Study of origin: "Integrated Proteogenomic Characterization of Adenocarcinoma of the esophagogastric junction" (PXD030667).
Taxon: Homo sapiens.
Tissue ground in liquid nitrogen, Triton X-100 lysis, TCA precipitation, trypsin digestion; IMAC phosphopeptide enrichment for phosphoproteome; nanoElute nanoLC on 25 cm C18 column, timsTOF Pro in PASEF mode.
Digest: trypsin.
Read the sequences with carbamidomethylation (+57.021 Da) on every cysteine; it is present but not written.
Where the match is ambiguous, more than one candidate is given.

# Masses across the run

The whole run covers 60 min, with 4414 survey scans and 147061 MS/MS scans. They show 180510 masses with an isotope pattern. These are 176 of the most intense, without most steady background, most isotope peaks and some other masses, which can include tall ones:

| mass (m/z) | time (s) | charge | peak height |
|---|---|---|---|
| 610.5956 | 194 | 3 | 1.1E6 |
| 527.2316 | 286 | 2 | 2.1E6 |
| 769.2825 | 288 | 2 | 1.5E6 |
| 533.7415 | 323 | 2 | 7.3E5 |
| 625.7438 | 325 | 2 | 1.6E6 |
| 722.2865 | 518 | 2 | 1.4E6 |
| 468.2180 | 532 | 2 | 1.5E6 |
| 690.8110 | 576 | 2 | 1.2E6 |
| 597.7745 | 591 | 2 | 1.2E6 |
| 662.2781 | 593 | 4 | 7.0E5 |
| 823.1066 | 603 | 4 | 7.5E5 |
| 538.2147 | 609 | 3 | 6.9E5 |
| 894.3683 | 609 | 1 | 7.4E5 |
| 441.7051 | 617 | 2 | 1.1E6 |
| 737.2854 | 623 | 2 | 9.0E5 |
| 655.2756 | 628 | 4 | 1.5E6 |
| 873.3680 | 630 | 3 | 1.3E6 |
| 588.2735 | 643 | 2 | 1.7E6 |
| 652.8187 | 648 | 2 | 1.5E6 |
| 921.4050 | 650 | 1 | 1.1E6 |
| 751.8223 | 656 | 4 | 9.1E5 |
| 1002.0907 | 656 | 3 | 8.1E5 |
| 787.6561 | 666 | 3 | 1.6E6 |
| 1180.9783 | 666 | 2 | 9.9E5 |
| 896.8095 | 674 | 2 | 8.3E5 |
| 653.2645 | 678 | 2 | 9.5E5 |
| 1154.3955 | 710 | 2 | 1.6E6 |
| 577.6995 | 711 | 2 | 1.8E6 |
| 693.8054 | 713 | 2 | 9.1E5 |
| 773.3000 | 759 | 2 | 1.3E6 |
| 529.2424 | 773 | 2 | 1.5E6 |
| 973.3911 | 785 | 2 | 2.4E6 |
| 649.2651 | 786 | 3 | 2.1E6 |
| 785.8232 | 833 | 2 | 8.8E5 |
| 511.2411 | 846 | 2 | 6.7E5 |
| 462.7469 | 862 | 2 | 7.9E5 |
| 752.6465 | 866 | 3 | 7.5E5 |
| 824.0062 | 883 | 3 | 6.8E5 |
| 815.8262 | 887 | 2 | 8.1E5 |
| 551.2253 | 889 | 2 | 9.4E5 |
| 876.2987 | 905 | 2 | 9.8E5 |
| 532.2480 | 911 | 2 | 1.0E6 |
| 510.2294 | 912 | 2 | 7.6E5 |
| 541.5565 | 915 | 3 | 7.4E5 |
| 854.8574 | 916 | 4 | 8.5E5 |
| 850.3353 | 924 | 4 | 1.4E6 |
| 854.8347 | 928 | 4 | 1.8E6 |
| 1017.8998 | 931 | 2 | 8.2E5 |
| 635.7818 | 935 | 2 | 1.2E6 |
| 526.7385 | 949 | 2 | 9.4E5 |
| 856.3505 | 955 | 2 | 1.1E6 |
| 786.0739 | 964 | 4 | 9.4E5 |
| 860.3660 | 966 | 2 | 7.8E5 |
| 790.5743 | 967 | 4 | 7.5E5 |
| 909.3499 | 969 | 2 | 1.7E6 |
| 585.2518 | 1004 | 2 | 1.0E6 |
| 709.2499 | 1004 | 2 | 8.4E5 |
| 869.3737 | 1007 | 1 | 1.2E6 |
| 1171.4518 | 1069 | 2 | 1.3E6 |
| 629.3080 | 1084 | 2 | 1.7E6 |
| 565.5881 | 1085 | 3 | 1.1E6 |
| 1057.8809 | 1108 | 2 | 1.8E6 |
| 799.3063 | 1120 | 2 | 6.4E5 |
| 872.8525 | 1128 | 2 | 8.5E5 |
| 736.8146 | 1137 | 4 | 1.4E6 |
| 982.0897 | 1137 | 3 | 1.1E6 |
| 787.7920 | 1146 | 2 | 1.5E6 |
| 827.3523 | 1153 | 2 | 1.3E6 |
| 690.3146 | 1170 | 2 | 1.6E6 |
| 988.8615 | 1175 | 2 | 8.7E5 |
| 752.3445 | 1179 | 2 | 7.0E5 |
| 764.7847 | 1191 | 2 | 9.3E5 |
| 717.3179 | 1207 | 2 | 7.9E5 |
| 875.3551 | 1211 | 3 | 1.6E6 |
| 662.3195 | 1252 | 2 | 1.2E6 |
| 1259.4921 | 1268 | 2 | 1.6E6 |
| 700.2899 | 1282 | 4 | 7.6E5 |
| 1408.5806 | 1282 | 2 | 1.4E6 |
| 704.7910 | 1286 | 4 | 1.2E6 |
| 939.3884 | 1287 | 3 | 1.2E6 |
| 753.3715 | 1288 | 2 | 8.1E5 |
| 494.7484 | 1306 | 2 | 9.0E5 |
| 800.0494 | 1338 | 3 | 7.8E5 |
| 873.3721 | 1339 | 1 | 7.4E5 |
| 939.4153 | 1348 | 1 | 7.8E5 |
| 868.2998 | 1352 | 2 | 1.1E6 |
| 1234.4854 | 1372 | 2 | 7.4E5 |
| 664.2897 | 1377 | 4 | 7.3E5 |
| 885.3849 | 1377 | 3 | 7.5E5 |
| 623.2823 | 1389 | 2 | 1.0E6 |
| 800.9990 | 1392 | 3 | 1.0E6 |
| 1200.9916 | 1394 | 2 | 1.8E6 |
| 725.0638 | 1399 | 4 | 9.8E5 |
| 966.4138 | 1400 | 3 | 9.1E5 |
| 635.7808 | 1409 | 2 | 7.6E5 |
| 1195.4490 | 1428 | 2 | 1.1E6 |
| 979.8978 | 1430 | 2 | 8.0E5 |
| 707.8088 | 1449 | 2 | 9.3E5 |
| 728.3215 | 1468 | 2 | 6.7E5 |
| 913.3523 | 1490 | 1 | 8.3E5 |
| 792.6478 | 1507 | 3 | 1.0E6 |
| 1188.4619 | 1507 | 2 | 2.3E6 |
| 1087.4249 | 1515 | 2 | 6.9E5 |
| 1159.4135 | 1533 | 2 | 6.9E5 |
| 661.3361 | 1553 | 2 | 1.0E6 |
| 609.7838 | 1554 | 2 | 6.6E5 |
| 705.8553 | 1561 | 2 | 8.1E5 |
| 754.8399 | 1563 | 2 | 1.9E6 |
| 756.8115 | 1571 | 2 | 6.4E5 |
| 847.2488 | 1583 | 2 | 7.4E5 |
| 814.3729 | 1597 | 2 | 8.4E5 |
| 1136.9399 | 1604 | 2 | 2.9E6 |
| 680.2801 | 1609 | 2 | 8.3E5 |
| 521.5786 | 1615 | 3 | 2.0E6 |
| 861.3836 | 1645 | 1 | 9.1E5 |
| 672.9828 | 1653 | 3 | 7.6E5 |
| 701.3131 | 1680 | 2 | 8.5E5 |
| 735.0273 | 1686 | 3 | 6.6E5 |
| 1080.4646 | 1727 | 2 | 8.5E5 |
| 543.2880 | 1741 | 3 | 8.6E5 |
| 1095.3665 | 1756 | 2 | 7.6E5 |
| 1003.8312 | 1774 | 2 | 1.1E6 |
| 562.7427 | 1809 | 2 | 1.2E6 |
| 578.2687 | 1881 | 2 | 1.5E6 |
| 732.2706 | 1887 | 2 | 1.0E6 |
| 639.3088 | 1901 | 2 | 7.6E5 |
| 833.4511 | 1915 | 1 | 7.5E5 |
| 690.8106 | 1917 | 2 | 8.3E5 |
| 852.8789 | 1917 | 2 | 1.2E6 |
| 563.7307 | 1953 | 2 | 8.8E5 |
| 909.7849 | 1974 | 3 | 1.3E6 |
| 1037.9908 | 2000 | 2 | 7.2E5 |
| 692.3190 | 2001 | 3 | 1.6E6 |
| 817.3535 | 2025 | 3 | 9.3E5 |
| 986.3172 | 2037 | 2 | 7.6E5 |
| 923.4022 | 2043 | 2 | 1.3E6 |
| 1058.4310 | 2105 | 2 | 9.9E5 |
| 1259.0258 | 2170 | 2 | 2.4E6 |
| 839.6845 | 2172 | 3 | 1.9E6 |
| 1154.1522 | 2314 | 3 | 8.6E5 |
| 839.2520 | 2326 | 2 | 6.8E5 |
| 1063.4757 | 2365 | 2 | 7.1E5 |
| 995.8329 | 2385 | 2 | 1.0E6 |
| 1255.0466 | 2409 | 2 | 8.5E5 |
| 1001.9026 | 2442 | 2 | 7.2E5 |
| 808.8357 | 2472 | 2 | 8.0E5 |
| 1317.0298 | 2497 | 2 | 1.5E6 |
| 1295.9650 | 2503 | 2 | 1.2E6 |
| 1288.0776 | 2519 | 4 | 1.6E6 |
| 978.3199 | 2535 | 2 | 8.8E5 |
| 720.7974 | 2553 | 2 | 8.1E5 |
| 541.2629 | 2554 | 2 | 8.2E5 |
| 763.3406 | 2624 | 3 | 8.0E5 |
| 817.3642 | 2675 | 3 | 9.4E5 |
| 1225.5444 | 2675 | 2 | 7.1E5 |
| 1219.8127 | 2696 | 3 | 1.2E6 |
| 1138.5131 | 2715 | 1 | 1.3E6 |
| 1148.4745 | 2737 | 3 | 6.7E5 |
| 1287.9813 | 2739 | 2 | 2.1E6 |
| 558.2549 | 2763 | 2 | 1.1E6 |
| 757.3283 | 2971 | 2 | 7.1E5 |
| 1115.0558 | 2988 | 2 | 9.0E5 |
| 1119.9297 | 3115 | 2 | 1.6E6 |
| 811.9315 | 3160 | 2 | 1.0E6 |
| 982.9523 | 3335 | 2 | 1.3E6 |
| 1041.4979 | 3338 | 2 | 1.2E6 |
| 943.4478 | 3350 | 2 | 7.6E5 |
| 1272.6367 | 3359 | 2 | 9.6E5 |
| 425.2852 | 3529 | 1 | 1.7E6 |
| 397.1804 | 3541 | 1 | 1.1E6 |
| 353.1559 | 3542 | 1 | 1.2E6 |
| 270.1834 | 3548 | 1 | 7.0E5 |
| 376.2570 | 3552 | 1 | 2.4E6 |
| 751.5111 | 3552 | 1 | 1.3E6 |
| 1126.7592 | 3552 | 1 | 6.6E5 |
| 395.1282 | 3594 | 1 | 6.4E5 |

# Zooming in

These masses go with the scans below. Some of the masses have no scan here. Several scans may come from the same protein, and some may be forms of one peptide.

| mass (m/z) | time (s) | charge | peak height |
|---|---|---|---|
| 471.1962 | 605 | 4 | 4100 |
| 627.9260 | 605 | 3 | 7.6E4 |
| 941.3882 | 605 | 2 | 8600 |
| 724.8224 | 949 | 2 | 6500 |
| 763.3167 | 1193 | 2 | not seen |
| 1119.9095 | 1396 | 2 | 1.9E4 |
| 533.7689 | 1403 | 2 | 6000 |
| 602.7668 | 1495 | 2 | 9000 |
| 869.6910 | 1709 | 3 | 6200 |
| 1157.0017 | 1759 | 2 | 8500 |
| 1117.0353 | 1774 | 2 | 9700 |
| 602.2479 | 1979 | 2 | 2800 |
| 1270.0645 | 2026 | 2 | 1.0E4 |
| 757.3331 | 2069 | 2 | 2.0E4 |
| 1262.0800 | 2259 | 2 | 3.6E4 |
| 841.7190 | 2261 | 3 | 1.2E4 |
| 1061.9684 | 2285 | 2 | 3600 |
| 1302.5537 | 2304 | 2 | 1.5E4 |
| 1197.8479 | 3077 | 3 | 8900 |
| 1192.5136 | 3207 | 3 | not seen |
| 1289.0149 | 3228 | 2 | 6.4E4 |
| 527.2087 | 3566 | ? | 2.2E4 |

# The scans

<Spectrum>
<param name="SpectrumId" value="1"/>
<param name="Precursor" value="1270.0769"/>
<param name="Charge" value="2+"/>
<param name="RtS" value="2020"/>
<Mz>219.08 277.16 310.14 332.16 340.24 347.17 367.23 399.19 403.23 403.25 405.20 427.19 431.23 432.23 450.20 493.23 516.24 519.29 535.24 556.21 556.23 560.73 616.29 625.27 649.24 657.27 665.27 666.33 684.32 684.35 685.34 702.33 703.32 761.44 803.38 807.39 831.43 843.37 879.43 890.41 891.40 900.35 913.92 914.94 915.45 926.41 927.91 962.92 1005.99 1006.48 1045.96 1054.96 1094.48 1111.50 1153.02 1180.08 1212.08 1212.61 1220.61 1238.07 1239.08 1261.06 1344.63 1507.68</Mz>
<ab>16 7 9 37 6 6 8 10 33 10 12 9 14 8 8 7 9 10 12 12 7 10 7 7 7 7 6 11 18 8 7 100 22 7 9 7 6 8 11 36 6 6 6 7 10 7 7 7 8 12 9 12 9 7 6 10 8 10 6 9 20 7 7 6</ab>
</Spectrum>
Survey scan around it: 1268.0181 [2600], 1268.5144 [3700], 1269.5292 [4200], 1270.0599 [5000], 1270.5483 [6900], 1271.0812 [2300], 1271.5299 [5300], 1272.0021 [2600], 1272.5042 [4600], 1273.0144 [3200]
Assignments: y6 = 702.33 | b3 = 332.16 | y8 = 890.41 | y6-H2O = 684.32 | b2 = 219.08 | b4 = 431.23 | y19++ = 1054.96 | y3 = 405.20 | y16++ = 879.43 | TPAE internal = 399.19 | y19-H2O++ = 1045.96 | y7 = 803.38 | precursor-CH4SO++ = 1238.07 | b4-CH4SO = 367.23 | PAEEE internal = 556.23 | y12 = 1344.63 | y17++ = 962.92
Proposed peptide: AM[Oxidation]IVPSS[Phospho]PSKTPEEVSTPAEEEK
Estimated confidence: likely, 75%
Could also be: AM[Oxidation]IVPSSPSKT[Phospho]PEEVSTPAEEEK (unlikely, 20%)
The site of the modification is ambiguous.
Source protein: Ankyrin-2 (ANK2, Q01484)

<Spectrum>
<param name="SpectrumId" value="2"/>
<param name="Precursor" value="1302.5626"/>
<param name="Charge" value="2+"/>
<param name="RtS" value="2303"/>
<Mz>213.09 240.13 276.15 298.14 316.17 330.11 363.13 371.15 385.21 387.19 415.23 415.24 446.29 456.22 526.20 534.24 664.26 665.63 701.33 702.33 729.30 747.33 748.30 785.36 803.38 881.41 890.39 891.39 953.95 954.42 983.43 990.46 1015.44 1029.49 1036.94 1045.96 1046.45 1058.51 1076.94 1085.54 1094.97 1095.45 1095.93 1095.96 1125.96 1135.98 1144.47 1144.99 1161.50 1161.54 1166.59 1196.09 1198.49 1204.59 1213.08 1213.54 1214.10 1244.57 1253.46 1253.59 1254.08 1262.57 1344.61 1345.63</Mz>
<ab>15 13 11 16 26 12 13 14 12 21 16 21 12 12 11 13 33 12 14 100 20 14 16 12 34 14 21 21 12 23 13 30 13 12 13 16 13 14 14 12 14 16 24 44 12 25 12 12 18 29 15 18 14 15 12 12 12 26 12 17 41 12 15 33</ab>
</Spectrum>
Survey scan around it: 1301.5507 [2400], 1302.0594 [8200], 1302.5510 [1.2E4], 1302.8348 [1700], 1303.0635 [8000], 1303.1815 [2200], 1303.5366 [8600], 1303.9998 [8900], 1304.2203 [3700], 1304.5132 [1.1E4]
Assignments: y6 = 702.33 | y7 = 803.38 | PSS[Phospho]PSK internal = 664.26 | b11-H3PO4 = 1161.54 | b3 = 316.17 | y20-NH3++ = 1135.98 | y3-H2O = 387.19 | y8 isotope = 891.39 | b4 = 415.24 | y8 = 890.39 | y19-H3PO4++ = 1045.96 | PAE internal = 298.14 | b7-H2O = 748.30 | y12 = 1344.61 | y4 = 534.24 | y7-H2O = 785.36 | y20++ = 1144.47 | y2 = 276.15
Proposed peptide: AMIVPSS[Phospho]PSKT[Phospho]PEEVSTPAEEEK with an M+1 precursor
Estimated confidence: unlikely, 30%
Could also be: AMIVPS[Phospho]S[Phospho]PSKTPEEVSTPAEEEK with an M+1 precursor (unlikely, 20%); AMIVPS[Phospho]SPSKT[Phospho]PEEVSTPAEEEK with an M+1 precursor (unlikely, 15%); AMIVPSSPS[Phospho]KT[Phospho]PEEVSTPAEEEK with an M+1 precursor (unlikely, 15%); something unlisted (unlikely, 20%)
The site of the modification is ambiguous.
Source protein: Ankyrin-2 (ANK2, Q01484)

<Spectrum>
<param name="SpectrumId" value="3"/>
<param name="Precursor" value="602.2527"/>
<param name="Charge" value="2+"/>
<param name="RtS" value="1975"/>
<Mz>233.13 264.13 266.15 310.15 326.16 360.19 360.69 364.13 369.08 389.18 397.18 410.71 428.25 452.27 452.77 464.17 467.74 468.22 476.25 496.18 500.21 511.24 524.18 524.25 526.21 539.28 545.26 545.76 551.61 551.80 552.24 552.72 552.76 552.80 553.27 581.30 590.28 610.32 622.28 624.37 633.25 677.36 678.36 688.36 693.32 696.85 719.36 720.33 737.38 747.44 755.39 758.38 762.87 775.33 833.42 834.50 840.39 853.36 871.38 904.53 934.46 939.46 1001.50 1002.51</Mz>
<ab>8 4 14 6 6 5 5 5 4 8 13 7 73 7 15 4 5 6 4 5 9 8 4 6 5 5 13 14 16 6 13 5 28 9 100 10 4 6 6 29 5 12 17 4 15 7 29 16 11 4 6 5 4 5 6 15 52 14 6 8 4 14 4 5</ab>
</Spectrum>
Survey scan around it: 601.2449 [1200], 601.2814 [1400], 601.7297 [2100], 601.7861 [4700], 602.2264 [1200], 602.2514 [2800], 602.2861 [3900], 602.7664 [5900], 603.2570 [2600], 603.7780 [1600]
Assignments: precursor-H3PO4++ = 553.27 | y7 = 840.39 | y6 = 693.32 | b3-H3PO4 = 266.15 | y8 = 939.46 | y5 = 622.28 | b3 = 364.13
Proposed peptide: S[Phospho]PVFACSVEK
Estimated confidence: probable, 90%
Source protein: Isoform 2 of Epsin-1 (EPN1, Q9Y6I3-1)

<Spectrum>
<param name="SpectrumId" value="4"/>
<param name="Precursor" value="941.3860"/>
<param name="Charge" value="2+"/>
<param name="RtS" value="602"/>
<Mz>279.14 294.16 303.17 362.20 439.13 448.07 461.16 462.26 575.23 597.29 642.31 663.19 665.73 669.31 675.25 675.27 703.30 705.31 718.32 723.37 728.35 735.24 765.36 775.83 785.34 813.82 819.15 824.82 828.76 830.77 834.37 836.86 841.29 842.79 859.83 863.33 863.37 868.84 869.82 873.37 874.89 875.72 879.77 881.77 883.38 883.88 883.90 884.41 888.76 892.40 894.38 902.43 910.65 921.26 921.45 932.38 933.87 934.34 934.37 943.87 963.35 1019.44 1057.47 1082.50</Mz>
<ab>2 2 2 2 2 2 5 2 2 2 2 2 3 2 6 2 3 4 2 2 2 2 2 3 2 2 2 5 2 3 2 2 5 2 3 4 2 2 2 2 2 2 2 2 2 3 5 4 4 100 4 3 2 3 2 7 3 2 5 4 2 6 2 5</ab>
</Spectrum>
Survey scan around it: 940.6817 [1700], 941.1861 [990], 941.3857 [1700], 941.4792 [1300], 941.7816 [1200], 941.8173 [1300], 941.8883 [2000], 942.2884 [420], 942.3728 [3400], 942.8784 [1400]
Assignments: precursor-H3PO4++ = 892.40 | precursor-H2O++ = 932.38 | y9 = 1019.44 | b5 = 675.25 | b10-H3PO4 = 1082.50 | b14++ = 824.82 | b3 = 461.16 | b7 = 863.33 | b14-H3PO4++ = 775.83 | b15-NH3++ = 859.83 | b2 = 294.16 | b13-H3PO4++ = 718.32 | b4-H3PO4 = 462.26 | b7-H3PO4 = 765.36
Proposed peptide: RHS[Phospho]VDTSPGYHESDSK
Estimated confidence: confident, 98%
Source protein: TIR domain-containing adapter molecule 2 (TICAM2, Q86XR7)

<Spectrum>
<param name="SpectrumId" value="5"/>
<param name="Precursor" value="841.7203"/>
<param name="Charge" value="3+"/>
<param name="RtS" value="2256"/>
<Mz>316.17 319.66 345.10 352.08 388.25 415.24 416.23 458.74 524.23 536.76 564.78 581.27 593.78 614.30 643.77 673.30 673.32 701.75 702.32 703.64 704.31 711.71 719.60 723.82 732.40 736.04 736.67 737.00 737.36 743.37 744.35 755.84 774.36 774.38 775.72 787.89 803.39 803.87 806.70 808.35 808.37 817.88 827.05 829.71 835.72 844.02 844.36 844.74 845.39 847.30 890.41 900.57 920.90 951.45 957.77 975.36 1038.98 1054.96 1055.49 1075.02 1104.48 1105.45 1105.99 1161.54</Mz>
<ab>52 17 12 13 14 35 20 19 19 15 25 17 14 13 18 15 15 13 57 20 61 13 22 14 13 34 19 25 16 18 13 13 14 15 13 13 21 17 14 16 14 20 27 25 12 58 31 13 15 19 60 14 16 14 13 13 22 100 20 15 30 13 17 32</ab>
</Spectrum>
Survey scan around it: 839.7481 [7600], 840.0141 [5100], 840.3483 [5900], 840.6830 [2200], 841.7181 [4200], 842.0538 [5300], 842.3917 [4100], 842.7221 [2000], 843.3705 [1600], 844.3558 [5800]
Assignments: y19++ = 1054.96 | y8 = 890.41 | y6 = 702.32 | b3 = 316.17 | b4 = 415.24 | b11-H2O = 1161.54 | y20++ = 1104.48 | y7 = 803.39 | b11-H2O++ = 581.27 | b15-H2O++ = 808.37 | b18-NH3++ = 951.45 | y21+++ = 774.36 | precursor-H2O+++ = 835.72
Proposed peptide: AMIVPSS[Phospho]PSKTPEEVSTPAEEEK
Estimated confidence: unlikely, 25%
Could also be: AMIVPSSPSKT[Phospho]PEEVSTPAEEEK (unlikely, 20%); AMIVPSSPS[Phospho]KTPEEVSTPAEEEK (unlikely, 10%); AMIVPS[Phospho]SPSKTPEEVSTPAEEEK (unlikely, 5%); something unlisted (possible, 40%)
The site of the modification is ambiguous.
Source protein: Ankyrin-2 (ANK2, Q01484), if the peptide is right

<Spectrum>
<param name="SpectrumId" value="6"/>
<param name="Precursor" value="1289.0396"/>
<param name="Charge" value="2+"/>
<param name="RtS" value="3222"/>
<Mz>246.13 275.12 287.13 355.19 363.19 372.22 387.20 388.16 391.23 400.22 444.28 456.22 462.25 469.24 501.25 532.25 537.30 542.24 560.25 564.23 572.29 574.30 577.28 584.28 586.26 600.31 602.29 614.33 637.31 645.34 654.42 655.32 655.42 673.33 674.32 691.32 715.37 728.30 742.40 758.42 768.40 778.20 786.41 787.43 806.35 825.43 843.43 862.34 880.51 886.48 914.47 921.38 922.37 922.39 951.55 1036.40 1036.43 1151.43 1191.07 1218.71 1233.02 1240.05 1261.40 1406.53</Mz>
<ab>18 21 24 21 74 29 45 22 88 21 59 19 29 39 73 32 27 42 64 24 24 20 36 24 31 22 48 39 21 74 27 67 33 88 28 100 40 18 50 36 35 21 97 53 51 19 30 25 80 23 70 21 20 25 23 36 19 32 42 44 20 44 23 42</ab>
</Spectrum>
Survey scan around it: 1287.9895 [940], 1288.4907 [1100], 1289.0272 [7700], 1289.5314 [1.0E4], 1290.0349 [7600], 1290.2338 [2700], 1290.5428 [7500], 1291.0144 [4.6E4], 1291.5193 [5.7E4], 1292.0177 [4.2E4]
Assignments: y8 = 880.51 | y4 = 444.28 | precursor-H3PO4++ = 1240.05 | y12 = 1218.71 | y6 = 654.42 | y9 = 951.55 | b11-H3PO4 = 1261.40 | b6 = 778.20
Proposed peptide: KGS[Phospho]S[Phospho]EES[Phospho]LGEDPGLAPEPLPTVK
Estimated confidence: possible, 60%
Could also be: something unlisted (possible, 40%)
Source protein: Ankyrin-2 (ANK2, Q01484), if the peptide is right

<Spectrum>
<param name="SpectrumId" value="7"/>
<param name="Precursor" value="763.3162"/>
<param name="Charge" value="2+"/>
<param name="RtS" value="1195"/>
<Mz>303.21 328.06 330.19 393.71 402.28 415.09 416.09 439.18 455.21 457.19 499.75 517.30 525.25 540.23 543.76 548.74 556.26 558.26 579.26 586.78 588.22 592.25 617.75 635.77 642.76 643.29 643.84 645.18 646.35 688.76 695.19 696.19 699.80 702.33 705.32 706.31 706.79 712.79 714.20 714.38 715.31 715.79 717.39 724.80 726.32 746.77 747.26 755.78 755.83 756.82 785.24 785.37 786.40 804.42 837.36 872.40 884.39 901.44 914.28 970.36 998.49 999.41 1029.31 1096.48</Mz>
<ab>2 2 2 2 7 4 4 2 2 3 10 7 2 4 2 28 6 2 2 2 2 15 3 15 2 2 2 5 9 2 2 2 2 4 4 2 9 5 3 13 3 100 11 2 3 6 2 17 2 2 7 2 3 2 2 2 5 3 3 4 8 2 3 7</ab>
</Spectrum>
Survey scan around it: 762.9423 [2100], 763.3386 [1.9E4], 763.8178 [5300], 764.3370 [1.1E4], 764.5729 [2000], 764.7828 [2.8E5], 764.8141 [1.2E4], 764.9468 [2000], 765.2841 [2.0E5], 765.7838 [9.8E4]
Assignments: b5 = 556.26 | y12++ = 712.79 | y8 = 970.36 | y6 = 702.33 | b4 = 457.19 | b7-H3PO4 = 726.32 | y7-H3PO4 = 785.37 | y8-H3PO4 = 872.40 | b6 = 643.29 | b4-H2O = 439.18
Proposed peptide: TPEEVST[Phospho]PAEEEK
Estimated confidence: probable, 85%
Could also be: TPEEVS[Phospho]TPAEEEK (unlikely, 5%)
The site of the modification is ambiguous.
Source protein: Ankyrin-2 (ANK2, Q01484)

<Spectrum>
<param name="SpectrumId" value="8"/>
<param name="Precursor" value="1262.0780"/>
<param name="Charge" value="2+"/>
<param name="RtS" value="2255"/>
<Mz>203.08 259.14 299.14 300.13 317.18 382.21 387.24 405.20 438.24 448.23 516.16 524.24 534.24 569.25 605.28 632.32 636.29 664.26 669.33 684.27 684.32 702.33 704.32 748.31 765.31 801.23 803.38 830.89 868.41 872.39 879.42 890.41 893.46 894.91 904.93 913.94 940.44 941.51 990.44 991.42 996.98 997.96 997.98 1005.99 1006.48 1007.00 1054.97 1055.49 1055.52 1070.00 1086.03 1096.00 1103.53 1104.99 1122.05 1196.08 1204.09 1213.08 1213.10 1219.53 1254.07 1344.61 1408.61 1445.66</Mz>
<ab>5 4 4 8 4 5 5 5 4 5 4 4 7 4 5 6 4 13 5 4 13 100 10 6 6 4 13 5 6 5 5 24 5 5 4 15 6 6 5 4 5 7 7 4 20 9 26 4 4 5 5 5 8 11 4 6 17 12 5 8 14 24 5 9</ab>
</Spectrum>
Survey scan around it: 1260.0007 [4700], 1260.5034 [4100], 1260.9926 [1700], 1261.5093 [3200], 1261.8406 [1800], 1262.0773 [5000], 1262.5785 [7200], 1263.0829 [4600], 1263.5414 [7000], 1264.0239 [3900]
Assignments: y6 = 702.33 | y19++ = 1054.97 | y8 = 890.41 | y12 = 1344.61 | y17-H3PO4++ = 913.94 | y6-H2O = 684.32 | y7 = 803.38 | y13 = 1445.66 | y4 = 534.24 | b7-H2O = 748.31 | y5 = 605.28 | precursor-H3PO4++ = 1213.10 | y8-H2O = 872.39 | b2 = 203.08 | y16++ = 879.42 | y15++ = 830.89 | y20-NH3++ = 1096.00 | y3 = 405.20 | y19-H3PO4++ = 1005.99 | y20-H3PO4++ = 1055.52
Proposed peptide: AMIVPSS[Phospho]PSKTPEEVSTPAEEEK
Estimated confidence: probable, 95%
Could also be: AMIVPS[Phospho]SPSKTPEEVSTPAEEEK (unlikely, 5%)
The site of the modification is ambiguous.
Source protein: Ankyrin-2 (ANK2, Q01484)

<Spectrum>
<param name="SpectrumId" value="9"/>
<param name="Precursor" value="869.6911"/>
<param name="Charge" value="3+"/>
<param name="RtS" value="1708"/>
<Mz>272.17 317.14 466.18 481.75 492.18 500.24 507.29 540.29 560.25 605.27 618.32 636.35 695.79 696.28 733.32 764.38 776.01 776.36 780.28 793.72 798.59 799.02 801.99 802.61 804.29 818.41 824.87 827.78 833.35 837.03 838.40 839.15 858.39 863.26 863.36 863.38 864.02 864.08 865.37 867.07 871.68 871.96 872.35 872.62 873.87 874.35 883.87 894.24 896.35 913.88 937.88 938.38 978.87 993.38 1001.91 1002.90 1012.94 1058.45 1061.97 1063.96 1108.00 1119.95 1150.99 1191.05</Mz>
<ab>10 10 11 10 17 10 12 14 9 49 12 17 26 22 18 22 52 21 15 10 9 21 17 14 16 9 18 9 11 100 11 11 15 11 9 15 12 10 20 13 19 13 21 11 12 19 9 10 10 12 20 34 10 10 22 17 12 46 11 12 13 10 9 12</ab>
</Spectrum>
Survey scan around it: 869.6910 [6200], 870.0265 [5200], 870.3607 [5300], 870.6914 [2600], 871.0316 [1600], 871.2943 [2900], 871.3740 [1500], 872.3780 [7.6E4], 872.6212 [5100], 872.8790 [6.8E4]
Assignments: precursor-H3PO4+++ = 837.03 | b6 = 605.27 | y17++ = 1058.45 | y15++ isotope = 938.38 | y11++ = 695.79 | y16++ = 1001.91 | b8-H3PO4 = 764.38 | y15++ = 937.88 | b7 = 733.32 | b5 = 492.18 | b6-H3PO4 = 507.29 | precursor-NH3+++ = 864.02 | y2 = 272.17
Proposed peptide: GGS[Phospho]PIIQEPEEPSEHREESS[Phospho]PR
Estimated confidence: possible, 60%
Could also be: GGS[Phospho]PIIQEPEEPS[Phospho]EHREESSPR (unlikely, 15%); GGS[Phospho]PIIQEPEEPSEHREES[Phospho]SPR (unlikely, 10%)
The site of the modification is ambiguous.
Source protein: Ankyrin-2 (ANK2, Q01484)

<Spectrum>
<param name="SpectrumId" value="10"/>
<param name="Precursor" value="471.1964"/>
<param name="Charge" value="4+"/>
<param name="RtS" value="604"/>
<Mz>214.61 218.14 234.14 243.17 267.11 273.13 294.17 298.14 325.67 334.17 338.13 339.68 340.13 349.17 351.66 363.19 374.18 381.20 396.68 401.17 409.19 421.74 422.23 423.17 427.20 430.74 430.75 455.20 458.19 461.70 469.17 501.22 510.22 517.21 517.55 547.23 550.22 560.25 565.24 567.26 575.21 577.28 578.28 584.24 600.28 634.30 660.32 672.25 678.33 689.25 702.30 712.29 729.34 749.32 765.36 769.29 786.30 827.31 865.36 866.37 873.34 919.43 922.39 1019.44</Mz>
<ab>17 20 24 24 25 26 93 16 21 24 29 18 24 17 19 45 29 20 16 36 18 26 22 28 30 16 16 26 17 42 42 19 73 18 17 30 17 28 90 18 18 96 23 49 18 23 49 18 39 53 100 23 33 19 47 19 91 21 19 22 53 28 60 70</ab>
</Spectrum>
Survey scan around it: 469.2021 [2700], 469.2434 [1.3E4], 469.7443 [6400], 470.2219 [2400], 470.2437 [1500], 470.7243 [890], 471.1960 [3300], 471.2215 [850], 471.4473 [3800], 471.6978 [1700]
Assignments: y6 = 702.30 | b5-H3PO4 = 577.28 | b2 = 294.17 | y14-NH3++ = 786.30 | y5 = 565.24 | y9++ = 510.22 | y9 = 1019.44 | y8 = 922.39 | PGYHE internal = 584.24 | b7-H3PO4 = 765.36 | b3-H3PO4 = 363.19 | y8++ = 461.70 | b6-H3PO4 = 678.33 | DTSP internal = 401.17 | y5-H2O = 547.23 | b5++ = 338.13 | b7-H2O++ = 423.17 | b9-H3PO4 = 919.43 | PGYH internal = 455.20 | HE internal = 267.11 | y2 = 234.14 | y6++ = 351.66 | y9-H2O++ = 501.22 | y7 = 865.36 | YHES internal = 517.21 | y3 = 349.17 | b14+++ = 550.22
Proposed peptide: RHS[Phospho]VDTSPGYHESDSK
Estimated confidence: possible, 60%
Could also be: RHSVDTS[Phospho]PGYHESDSK (unlikely, 35%)
The site of the modification is ambiguous.
Source protein: TIR domain-containing adapter molecule 2 (TICAM2, Q86XR7)

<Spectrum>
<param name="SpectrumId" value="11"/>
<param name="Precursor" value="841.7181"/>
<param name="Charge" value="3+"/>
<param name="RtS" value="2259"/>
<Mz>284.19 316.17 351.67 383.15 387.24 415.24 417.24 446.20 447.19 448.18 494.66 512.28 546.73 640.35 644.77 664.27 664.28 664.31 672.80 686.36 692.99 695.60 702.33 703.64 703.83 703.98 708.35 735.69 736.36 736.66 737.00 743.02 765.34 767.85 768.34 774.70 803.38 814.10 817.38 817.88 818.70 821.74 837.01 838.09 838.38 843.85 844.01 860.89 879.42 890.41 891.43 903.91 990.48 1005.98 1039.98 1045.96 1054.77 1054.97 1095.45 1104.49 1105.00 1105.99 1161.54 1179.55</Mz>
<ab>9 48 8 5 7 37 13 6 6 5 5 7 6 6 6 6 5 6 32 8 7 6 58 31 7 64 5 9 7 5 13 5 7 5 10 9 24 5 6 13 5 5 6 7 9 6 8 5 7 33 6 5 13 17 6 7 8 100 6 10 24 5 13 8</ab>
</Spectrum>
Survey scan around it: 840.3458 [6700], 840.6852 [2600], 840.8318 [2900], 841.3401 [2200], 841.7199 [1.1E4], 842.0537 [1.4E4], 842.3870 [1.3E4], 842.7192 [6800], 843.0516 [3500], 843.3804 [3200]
Same neutral mass as scan 8, at another charge and at about the same time. Shared peaks include that scan's y6, y7, y8, y16++ and y19++.
Assignments: y19++ = 1054.97 | y6 = 702.33 | b3 = 316.17 | b4 = 415.24 | y8 = 890.41 | y12++ = 672.80 | y7 = 803.38 | y19-H3PO4++ = 1005.98 | b11-H2O = 1161.54 | b15++ isotope = 817.88 | y20++ = 1104.49 | b11 = 1179.55 | y6++ = 351.67 | y19-H2O++ = 1045.96 | b5 = 512.28 | y16++ = 879.42 | b15++ = 817.38 | PSS[Phospho]PSK internal = 664.27 | y12-NH3++ = 664.31 | b14++ = 767.85 | b16++ = 860.89
Proposed peptide: AMIVPSS[Phospho]PSKTPEEVSTPAEEEK
Estimated confidence: likely, 75%
Could also be: AMIVPS[Phospho]SPSKTPEEVSTPAEEEK (unlikely, 10%); something unlisted (unlikely, 15%)
The site of the modification is ambiguous.
Source protein: Ankyrin-2 (ANK2, Q01484)

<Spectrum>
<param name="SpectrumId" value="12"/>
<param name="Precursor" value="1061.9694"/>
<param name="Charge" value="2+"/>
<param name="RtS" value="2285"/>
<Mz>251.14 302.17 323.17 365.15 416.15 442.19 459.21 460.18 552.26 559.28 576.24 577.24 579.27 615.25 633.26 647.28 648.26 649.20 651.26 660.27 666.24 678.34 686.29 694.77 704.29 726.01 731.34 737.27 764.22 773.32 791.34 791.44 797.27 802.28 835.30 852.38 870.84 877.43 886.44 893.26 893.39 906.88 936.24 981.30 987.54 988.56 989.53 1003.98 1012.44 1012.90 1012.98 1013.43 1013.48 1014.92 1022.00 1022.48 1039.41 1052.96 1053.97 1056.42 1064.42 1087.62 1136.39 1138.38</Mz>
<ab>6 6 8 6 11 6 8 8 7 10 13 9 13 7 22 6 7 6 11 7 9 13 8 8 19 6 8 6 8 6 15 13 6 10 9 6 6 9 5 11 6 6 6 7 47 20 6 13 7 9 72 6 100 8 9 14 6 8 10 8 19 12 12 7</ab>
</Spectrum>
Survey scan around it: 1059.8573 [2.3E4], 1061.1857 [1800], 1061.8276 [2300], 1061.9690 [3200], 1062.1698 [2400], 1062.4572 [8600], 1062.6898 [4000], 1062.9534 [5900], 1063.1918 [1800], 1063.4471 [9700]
Assignments: precursor-H3PO4++ isotope = 1013.48 | precursor-H3PO4++ = 1012.98 | y9 = 987.54 | y5 = 579.27 | y7 = 791.44 | y6 = 678.34 | b11 = 1136.39 | b8 = 893.26 | b7-H3PO4 = 666.24 | precursor-H2O++ = 1052.96 | b7 = 764.22 | b6 = 649.20
Proposed peptide: HTGS[Phospho]GEDESGVPVLVTSESR
Estimated confidence: possible, 45%
Could also be: HT[Phospho]GSGEDESGVPVLVTSESR (possible, 45%)
The site of the modification is ambiguous.
Source protein: Ankyrin-2 (ANK2, Q01484)

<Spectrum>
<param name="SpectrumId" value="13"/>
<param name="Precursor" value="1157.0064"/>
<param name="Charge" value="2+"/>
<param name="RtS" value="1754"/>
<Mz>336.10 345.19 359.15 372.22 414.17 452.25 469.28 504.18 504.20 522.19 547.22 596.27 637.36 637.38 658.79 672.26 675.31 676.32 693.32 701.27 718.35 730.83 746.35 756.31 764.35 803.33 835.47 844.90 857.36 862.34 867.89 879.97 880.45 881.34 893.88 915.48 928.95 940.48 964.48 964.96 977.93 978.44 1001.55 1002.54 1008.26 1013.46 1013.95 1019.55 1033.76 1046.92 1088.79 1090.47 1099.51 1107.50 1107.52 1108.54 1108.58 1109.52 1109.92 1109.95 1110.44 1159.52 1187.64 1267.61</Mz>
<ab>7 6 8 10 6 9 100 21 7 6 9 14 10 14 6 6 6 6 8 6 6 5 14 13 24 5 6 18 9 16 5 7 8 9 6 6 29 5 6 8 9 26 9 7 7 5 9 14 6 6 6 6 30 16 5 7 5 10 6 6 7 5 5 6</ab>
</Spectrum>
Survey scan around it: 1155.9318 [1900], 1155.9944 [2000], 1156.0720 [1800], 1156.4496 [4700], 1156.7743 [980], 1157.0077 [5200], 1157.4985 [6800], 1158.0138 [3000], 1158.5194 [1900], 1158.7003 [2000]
Assignments: y4 = 469.28 | y19-H3PO4++ = 928.95 | b9-H3PO4 = 764.35 | PAS[Phospho]PA internal = 504.18 | y17-H3PO4++ = 844.90 | b9 = 862.34 | b7-H3PO4 = 596.27 | y10 = 1019.55 | y3 = 372.22 | y6 = 637.36 | y19++ = 977.93 | y4-NH3 = 452.25 | y10-H2O = 1001.55 | b8-H3PO4 = 693.32 | b4 = 359.15 | y10-NH3 = 1002.54 | PAS[Phospho] internal = 336.10 | y20-H3PO4++ = 964.48 | y8 = 835.47 | y17++ = 893.88 | y12 = 1187.64 | y20++ = 1013.46
Proposed peptide: ESAAPAS[Phospho]PAPS[Phospho]PAPSPTPAPPQK
Estimated confidence: likely, 70%
Could also be: ESAAPAS[Phospho]PAPSPAPS[Phospho]PTPAPPQK (unlikely, 20%); ESAAPASPAPS[Phospho]PAPS[Phospho]PTPAPPQK (unlikely, 5%)
The site of the modification is ambiguous.
Source protein: MAP7 domain-containing protein 1 (MAP7D1, Q3KQU3)

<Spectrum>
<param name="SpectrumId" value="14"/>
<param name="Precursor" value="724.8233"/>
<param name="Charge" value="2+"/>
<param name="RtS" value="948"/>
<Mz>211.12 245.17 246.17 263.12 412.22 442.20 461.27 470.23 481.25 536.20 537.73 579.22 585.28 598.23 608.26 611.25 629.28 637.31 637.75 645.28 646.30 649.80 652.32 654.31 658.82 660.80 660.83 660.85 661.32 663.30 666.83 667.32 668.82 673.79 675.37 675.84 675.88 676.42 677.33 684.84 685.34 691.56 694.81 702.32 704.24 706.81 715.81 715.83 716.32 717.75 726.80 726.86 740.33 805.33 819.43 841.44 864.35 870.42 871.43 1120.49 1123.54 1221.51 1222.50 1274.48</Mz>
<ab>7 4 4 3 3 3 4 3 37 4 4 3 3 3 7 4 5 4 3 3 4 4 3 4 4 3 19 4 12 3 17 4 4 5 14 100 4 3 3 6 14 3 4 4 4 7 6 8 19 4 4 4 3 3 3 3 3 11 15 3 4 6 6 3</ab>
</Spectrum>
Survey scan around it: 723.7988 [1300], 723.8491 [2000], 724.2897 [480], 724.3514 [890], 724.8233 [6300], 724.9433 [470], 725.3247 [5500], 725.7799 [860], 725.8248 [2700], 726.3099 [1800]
Assignments: precursor-H3PO4++ = 675.84 | b5-H3PO4 = 481.25 | precursor-NH3++ = 716.32 | y7 = 870.42 | b2-NH3 = 211.12 | y10 = 1221.51 | precursor-H2O++ = 715.81 | y10++ = 611.25 | y10-H3PO4 = 1123.54 | b5 = 579.22 | y4 = 585.28 | b4 = 412.22 | b8 = 864.35 | y8-H3PO4++ = 470.23
Proposed peptide: ARPSS[Phospho]PSTSWHR
Estimated confidence: unlikely, 30%
Could also be: something unlisted (likely, 70%)
Source protein: MAP7 domain-containing protein 1 (MAP7D1, Q3KQU3), if the peptide is right

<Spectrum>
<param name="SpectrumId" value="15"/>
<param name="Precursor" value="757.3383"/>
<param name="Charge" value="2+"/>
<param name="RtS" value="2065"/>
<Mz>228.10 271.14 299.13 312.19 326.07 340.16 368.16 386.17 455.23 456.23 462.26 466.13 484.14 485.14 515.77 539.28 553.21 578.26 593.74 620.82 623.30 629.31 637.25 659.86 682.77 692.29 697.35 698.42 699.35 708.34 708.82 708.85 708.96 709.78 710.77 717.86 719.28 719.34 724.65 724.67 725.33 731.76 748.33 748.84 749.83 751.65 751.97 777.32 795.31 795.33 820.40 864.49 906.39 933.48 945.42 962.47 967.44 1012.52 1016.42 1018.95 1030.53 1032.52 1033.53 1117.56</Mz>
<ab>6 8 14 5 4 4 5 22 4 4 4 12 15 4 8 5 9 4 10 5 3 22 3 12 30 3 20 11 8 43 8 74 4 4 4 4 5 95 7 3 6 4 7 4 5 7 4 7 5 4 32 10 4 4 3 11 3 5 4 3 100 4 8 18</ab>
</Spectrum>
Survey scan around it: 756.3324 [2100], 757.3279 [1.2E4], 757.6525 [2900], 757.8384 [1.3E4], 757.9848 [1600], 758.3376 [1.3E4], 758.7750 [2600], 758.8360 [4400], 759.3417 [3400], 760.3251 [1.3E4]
Assignments: y9 = 1030.53 | y6 = 719.34 | precursor-H3PO4++ = 708.34 | y7 = 820.40 | y12-H3PO4++ = 629.31 | b5-H3PO4 = 386.17 | b8-H3PO4 = 697.35 | y10 = 1117.56 | b5 = 484.14 | b4-H3PO4 = 299.13 | b5-H2O = 466.13 | y9++ = 515.77 | precursor-H2O++ = 748.33 | b8-H2O = 777.32 | b3-H3PO4 = 228.10 | PLT internal = 312.19 | y9-H2O = 1012.52 | b8 = 795.33 | precursor-NH3++ = 748.84 | y8 = 933.48 | y4 = 462.26 | b3 = 326.07
Proposed peptide: SAS[Phospho]ASPLTPCSVTR
Estimated confidence: probable, 90%
Could also be: S[Phospho]ASASPLTPCSVTR (unlikely, 5%)
The site of the modification is ambiguous.
Source protein: MAP7 domain-containing protein 1 (MAP7D1, Q3KQU3)

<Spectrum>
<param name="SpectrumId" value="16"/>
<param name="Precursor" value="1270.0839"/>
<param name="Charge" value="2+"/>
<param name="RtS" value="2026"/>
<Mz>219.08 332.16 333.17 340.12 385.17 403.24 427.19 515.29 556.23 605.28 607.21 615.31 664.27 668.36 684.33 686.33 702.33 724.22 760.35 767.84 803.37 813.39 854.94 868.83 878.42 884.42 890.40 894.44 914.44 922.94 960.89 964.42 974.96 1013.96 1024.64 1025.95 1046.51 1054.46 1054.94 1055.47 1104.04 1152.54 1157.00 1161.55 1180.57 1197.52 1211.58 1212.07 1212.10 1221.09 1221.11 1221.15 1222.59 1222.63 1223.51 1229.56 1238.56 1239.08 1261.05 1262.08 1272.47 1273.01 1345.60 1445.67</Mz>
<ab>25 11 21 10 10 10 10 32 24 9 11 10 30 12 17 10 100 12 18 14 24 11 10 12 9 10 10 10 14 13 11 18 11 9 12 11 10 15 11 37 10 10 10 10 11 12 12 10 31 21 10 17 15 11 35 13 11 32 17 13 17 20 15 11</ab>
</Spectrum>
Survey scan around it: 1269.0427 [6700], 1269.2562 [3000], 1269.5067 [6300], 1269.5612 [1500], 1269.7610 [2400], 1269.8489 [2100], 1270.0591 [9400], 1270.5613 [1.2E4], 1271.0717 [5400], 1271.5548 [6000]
Assignments: y6 = 702.33 | PSS[Phospho]PSK internal = 664.27 | b2 = 219.08 | y7 = 803.37 | PAEEE internal = 556.23 | precursor-H3PO4++ = 1221.09 | precursor-H2O++ = 1261.05 | b7-H3PO4 = 684.33 | y11-H2O = 1229.56 | y13 = 1445.67 | y8 = 890.40 | b6 = 615.31 | y21-NH3++ = 1152.54 | y5 = 605.28
Proposed peptide: AM[Oxidation]IVPSS[Phospho]PSKTPEEVSTPAEEEK
Estimated confidence: unlikely, 35%
Could also be: AM[Oxidation]IVPS[Phospho]SPSKTPEEVSTPAEEEK (unlikely, 30%); AM[Oxidation]IVPSSPSKT[Phospho]PEEVSTPAEEEK (unlikely, 15%); AM[Oxidation]IVPSSPS[Phospho]KTPEEVSTPAEEEK (unlikely, 10%)
The site of the modification is ambiguous.
Source protein: Ankyrin-2 (ANK2, Q01484)

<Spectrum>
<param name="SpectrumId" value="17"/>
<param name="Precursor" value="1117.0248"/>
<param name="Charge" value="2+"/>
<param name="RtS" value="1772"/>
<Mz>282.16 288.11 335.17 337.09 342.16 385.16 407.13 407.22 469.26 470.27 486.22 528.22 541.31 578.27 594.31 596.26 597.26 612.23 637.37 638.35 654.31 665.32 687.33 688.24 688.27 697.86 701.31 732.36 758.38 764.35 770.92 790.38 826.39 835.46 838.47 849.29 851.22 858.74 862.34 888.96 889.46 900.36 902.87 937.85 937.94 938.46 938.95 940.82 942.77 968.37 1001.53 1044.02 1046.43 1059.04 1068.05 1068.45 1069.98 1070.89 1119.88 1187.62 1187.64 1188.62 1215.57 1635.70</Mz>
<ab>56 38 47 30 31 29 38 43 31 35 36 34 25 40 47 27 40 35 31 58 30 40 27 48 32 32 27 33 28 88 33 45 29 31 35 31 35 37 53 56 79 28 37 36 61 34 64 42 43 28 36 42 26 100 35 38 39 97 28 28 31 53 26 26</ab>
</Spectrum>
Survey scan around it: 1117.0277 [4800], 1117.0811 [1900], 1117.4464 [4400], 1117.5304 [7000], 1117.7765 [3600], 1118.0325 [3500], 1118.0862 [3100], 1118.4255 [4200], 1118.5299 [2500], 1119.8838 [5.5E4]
Assignments: b9-H3PO4 = 764.35 | y19-H3PO4++ isotope = 889.46 | y19++ = 937.94 | y19-H3PO4++ = 888.96 | b9 = 862.34 | y12++ = 594.31 | y10-H2O = 1001.53 | precursor-H3PO4++ = 1068.05 | y8 = 835.46 | y6 = 637.37 | y12 = 1187.64 | b7-H3PO4 = 596.26 | b11 = 1046.43
Proposed peptide: ESAAPAS[Phospho]PAPSPAPSPTPAPPQK
Estimated confidence: possible, 55%
Could also be: ESAAPASPAPS[Phospho]PAPSPTPAPPQK (unlikely, 20%); ESAAPASPAPSPAPS[Phospho]PTPAPPQK (unlikely, 10%); something unlisted (unlikely, 15%)
The site of the modification is ambiguous.
Source protein: MAP7 domain-containing protein 1 (MAP7D1, Q3KQU3)

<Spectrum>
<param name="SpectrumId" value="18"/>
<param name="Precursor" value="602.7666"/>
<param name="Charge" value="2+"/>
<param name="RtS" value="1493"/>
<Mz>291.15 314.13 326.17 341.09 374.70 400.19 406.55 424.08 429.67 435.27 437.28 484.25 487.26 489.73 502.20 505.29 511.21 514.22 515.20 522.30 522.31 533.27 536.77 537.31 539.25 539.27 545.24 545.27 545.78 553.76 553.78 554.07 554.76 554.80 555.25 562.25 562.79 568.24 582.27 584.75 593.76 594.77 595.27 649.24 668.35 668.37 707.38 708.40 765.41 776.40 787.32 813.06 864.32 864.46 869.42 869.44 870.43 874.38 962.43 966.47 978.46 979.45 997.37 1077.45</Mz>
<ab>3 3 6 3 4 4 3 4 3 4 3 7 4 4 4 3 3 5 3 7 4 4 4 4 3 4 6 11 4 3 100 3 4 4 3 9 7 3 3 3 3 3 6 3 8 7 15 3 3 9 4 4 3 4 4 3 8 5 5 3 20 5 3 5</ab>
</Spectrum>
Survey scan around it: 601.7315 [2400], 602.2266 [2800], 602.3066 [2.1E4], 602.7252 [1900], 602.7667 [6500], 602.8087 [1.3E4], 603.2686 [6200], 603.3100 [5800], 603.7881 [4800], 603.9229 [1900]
Assignments: precursor-H3PO4++ = 553.78 | y9-H3PO4 = 978.46 | y6 = 707.38 | y7-H3PO4 = 776.40 | y4 = 522.30 | y7 = 874.38 | b5-H3PO4 = 514.22 | y3 = 435.27 | b4-H3PO4 = 400.19 | y9-H3PO4++ = 489.73 | b3-NH3 = 314.13 | y4-NH3 = 505.29 | precursor-H2O++ = 593.76
Proposed peptide: KSDS[Phospho]NASFLR
Estimated confidence: confident, 99%
Source protein: Ankyrin-2 (ANK2, Q01484)

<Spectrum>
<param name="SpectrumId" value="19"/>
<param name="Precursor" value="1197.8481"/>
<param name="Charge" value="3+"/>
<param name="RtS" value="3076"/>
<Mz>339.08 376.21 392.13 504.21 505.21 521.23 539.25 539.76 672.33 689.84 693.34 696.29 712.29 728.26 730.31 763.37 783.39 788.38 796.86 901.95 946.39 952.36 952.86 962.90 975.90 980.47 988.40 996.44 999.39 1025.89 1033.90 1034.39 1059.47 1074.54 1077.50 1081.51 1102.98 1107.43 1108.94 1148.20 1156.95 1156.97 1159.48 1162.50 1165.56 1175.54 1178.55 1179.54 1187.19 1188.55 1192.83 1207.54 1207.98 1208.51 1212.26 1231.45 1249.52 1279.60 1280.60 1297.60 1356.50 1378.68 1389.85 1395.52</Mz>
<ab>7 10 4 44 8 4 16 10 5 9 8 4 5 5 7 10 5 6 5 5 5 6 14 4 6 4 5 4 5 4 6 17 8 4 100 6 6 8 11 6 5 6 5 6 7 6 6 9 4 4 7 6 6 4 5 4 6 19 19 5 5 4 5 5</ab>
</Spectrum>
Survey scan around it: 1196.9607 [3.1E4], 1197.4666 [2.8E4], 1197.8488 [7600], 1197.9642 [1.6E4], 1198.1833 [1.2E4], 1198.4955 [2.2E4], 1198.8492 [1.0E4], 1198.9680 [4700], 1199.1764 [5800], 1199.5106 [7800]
Assignments: y10 = 1077.50 | b4 = 504.21 | y12 isotope = 1280.60 | y12 = 1279.60 | y10++ = 539.25 | y3 = 376.21 | y14++ = 763.37 | y13++ = 689.84 | y6 = 693.34 | b6 = 730.31 | y11 = 1178.55 | b6-H2O = 712.29 | b8 = 946.39 | y13 = 1378.68
Proposed peptide: M[Oxidation]QDLPEESS[Phospho]LEYQQEYFVTTPGTETSETQK
Estimated confidence: unlikely, 30%
Could also be: M[Oxidation]QDLPEESSLEY[Phospho]QQEYFVTTPGTETSETQK (unlikely, 30%); M[Oxidation]QDLPEESSLEYQQEY[Phospho]FVTTPGTETSETQK (unlikely, 15%); M[Oxidation]QDLPEES[Phospho]SLEYQQEYFVTTPGTETSETQK (unlikely, 15%)
The site of the modification is ambiguous.
Source protein: Ankyrin-2 (ANK2, Q01484)

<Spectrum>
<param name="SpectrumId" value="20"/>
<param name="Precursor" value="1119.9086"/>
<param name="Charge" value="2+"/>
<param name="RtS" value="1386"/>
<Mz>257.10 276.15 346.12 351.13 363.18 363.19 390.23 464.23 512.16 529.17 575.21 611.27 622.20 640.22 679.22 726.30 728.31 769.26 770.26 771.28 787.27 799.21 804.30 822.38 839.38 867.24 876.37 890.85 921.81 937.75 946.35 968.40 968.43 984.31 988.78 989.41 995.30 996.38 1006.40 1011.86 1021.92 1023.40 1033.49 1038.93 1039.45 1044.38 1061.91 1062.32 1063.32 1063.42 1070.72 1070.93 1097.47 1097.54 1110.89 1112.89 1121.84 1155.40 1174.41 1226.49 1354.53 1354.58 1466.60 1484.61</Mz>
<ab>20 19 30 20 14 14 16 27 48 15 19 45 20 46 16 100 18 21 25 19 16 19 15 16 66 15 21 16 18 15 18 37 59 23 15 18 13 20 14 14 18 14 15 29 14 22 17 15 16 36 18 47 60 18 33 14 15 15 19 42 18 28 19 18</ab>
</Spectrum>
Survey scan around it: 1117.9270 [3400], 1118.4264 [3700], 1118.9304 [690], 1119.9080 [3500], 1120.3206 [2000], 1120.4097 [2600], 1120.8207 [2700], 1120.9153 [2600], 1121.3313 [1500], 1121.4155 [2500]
Assignments: y6 = 726.30 | y7 = 839.38 | y9 = 1097.47 | y8 = 968.43 | precursor-H3PO4++ = 1070.93 | y5 = 611.27 | y10 = 1226.49 | precursor-H2O++ = 1110.89 | b3 = 346.12 | y11 = 1354.58 | y4 = 464.23 | b9-H3PO4 = 1044.38 | y12-NH3 = 1466.60 | y2 = 276.15 | b7-H3PO4 = 787.27 | b7-H2O = 867.24 | y3 = 363.19 | y16++ = 1011.86 | y17-H3PO4++ = 1006.40 | b8-H2O = 995.30
Proposed peptide: ESES[Phospho]DQEQEEEIDM[Oxidation]TSEK
Estimated confidence: probable, 95%
Source protein: Ankyrin-2 (ANK2, Q01484)

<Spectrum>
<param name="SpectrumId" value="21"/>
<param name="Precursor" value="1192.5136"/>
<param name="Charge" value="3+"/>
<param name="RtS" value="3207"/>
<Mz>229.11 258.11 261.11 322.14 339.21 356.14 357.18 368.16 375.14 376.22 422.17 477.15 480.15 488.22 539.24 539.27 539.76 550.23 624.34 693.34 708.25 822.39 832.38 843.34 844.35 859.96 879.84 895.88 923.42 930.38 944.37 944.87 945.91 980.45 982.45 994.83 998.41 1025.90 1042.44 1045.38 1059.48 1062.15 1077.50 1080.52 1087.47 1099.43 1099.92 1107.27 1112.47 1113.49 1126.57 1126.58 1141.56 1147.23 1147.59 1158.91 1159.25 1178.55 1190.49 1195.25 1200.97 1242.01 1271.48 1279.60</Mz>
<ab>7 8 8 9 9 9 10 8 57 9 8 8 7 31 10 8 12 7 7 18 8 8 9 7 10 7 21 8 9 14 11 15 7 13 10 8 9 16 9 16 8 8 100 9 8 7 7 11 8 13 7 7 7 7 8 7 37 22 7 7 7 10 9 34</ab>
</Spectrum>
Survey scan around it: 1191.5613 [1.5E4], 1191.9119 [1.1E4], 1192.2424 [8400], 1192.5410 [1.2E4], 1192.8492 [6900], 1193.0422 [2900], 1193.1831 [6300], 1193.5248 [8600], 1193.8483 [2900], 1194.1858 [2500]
Assignments: y10 = 1077.50 | b3 = 375.14 | y12 = 1279.60 | b4 = 488.22 | y11 = 1178.55 | y6 = 693.34 | b8 = 930.38 | y9 = 980.45 | QDL internal = 357.18 | PEE internal = 356.14 | y3 = 376.22 | y8 = 923.42 | QE internal = 258.11 | y7 = 822.39 | y10-H2O = 1059.48
Proposed peptide: MQDLPEESSLEY[Phospho]QQEYFVTTPGTETSETQK
Estimated confidence: possible, 50%
Could also be: MQDLPEESSLEYQQEY[Phospho]FVTTPGTETSETQK (unlikely, 20%); MQDLPEESS[Phospho]LEYQQEYFVTTPGTETSETQK (unlikely, 10%); something unlisted (unlikely, 20%)
The site of the modification is ambiguous.
Source protein: Ankyrin-2 (ANK2, Q01484)

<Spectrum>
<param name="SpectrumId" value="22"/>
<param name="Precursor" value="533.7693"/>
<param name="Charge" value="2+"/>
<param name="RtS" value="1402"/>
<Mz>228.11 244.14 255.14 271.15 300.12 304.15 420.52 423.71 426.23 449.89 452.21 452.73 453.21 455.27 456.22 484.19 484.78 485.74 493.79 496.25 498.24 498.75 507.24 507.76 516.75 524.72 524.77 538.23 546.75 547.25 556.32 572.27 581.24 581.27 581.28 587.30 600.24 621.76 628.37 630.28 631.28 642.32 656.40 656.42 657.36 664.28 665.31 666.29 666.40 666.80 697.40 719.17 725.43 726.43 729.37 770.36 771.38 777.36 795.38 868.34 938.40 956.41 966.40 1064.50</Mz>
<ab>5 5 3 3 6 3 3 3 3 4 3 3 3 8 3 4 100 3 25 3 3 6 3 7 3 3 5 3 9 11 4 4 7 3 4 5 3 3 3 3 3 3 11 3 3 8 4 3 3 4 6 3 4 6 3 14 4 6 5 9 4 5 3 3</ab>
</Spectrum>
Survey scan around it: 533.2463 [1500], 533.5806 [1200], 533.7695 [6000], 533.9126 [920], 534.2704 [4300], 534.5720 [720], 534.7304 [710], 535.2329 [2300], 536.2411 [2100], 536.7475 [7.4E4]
Assignments: precursor-H3PO4++ = 484.78 | y6 = 656.40 | b6-H2O = 664.28 | b5 = 581.24 | b7-H3PO4 = 697.40 | b7-H2O = 777.36 | b2 = 244.14 | b7 = 795.38 | precursor-H2O++ = 524.77 | y7-H3PO4 = 725.43 | y2-NH3 = 255.14
Proposed peptide: SRS[Phospho]AVTLPR
Estimated confidence: probable, 95%
Source protein: MAP7 domain-containing protein 1 (MAP7D1, Q3KQU3)

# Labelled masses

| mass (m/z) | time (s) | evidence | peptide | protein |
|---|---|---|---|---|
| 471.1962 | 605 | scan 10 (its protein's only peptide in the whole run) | RHS[Phospho]VDTSPGYHESDSK (site uncertain) | TICAM2 (rests on one peptide) |
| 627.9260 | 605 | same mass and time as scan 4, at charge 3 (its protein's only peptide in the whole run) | RHS[Phospho]VDTSPGYHESDSK | TICAM2 (rests on one peptide) |
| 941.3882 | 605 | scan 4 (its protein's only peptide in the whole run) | RHS[Phospho]VDTSPGYHESDSK | TICAM2 (rests on one peptide) |
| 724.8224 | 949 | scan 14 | ARPSS[Phospho]PSTSWHR (only a guess) | MAP7D1, if the peptide is right |
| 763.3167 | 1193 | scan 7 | TPEEVST[Phospho]PAEEEK (site uncertain) | ANK2 |
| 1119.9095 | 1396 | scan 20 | ESES[Phospho]DQEQEEEIDM[Oxidation]TSEK | ANK2 |
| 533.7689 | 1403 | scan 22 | SRS[Phospho]AVTLPR | MAP7D1 |
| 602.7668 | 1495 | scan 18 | KSDS[Phospho]NASFLR | ANK2 |
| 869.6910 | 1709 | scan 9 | GGS[Phospho]PIIQEPEEPSEHREESS[Phospho]PR (site uncertain) | ANK2 |
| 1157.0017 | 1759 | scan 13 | ESAAPAS[Phospho]PAPS[Phospho]PAPSPTPAPPQK (site uncertain) | MAP7D1 |
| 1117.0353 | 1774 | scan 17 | ESAAPAS[Phospho]PAPSPAPSPTPAPPQK (site uncertain) | MAP7D1 |
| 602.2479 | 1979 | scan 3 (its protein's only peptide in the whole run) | S[Phospho]PVFACSVEK | EPN1 (rests on one peptide) |
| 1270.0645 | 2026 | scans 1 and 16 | AM[Oxidation]IVPSS[Phospho]PSKTPEEVSTPAEEEK (site uncertain) | ANK2 |
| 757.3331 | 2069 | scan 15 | SAS[Phospho]ASPLTPCSVTR (site uncertain) | MAP7D1 |
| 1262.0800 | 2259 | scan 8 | AMIVPSS[Phospho]PSKTPEEVSTPAEEEK (site uncertain) | ANK2 |
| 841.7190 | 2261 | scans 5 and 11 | AMIVPSS[Phospho]PSKTPEEVSTPAEEEK (site uncertain) | ANK2 |
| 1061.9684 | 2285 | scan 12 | HTGS[Phospho]GEDESGVPVLVTSESR (site uncertain) | ANK2 |
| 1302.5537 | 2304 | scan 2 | AMIVPSS[Phospho]PSKT[Phospho]PEEVSTPAEEEK with an M+1 precursor (site uncertain) | ANK2 |
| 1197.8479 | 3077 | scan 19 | M[Oxidation]QDLPEESS[Phospho]LEYQQEYFVTTPGTETSETQK (site uncertain) | ANK2 |
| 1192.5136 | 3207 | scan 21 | MQDLPEESSLEY[Phospho]QQEYFVTTPGTETSETQK (site uncertain) | ANK2 |
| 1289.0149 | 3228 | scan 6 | KGS[Phospho]S[Phospho]EES[Phospho]LGEDPGLAPEPLPTVK (uncertain) | ANK2, if the peptide is right |
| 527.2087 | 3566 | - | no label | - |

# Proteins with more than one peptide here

- Scans 1, 2, 7, 8, 9, 11, 12, 16, 18, 19, 20 and 21: 7 peptides of Ankyrin-2 (ANK2, Q01484). These scans cover residues 28-37, 1458-1475, 2639-2658, 3757-3809 and 3821-3842 of its 3957 residues. Scans 5 and 6 may belong here too.
- Scans 13, 15, 17 and 22: 3 peptides of MAP7 domain-containing protein 1 (MAP7D1, Q3KQU3). These scans cover residues 311-319, 364-377 and 538-560 of its 841 residues. Scan 14 may belong here too.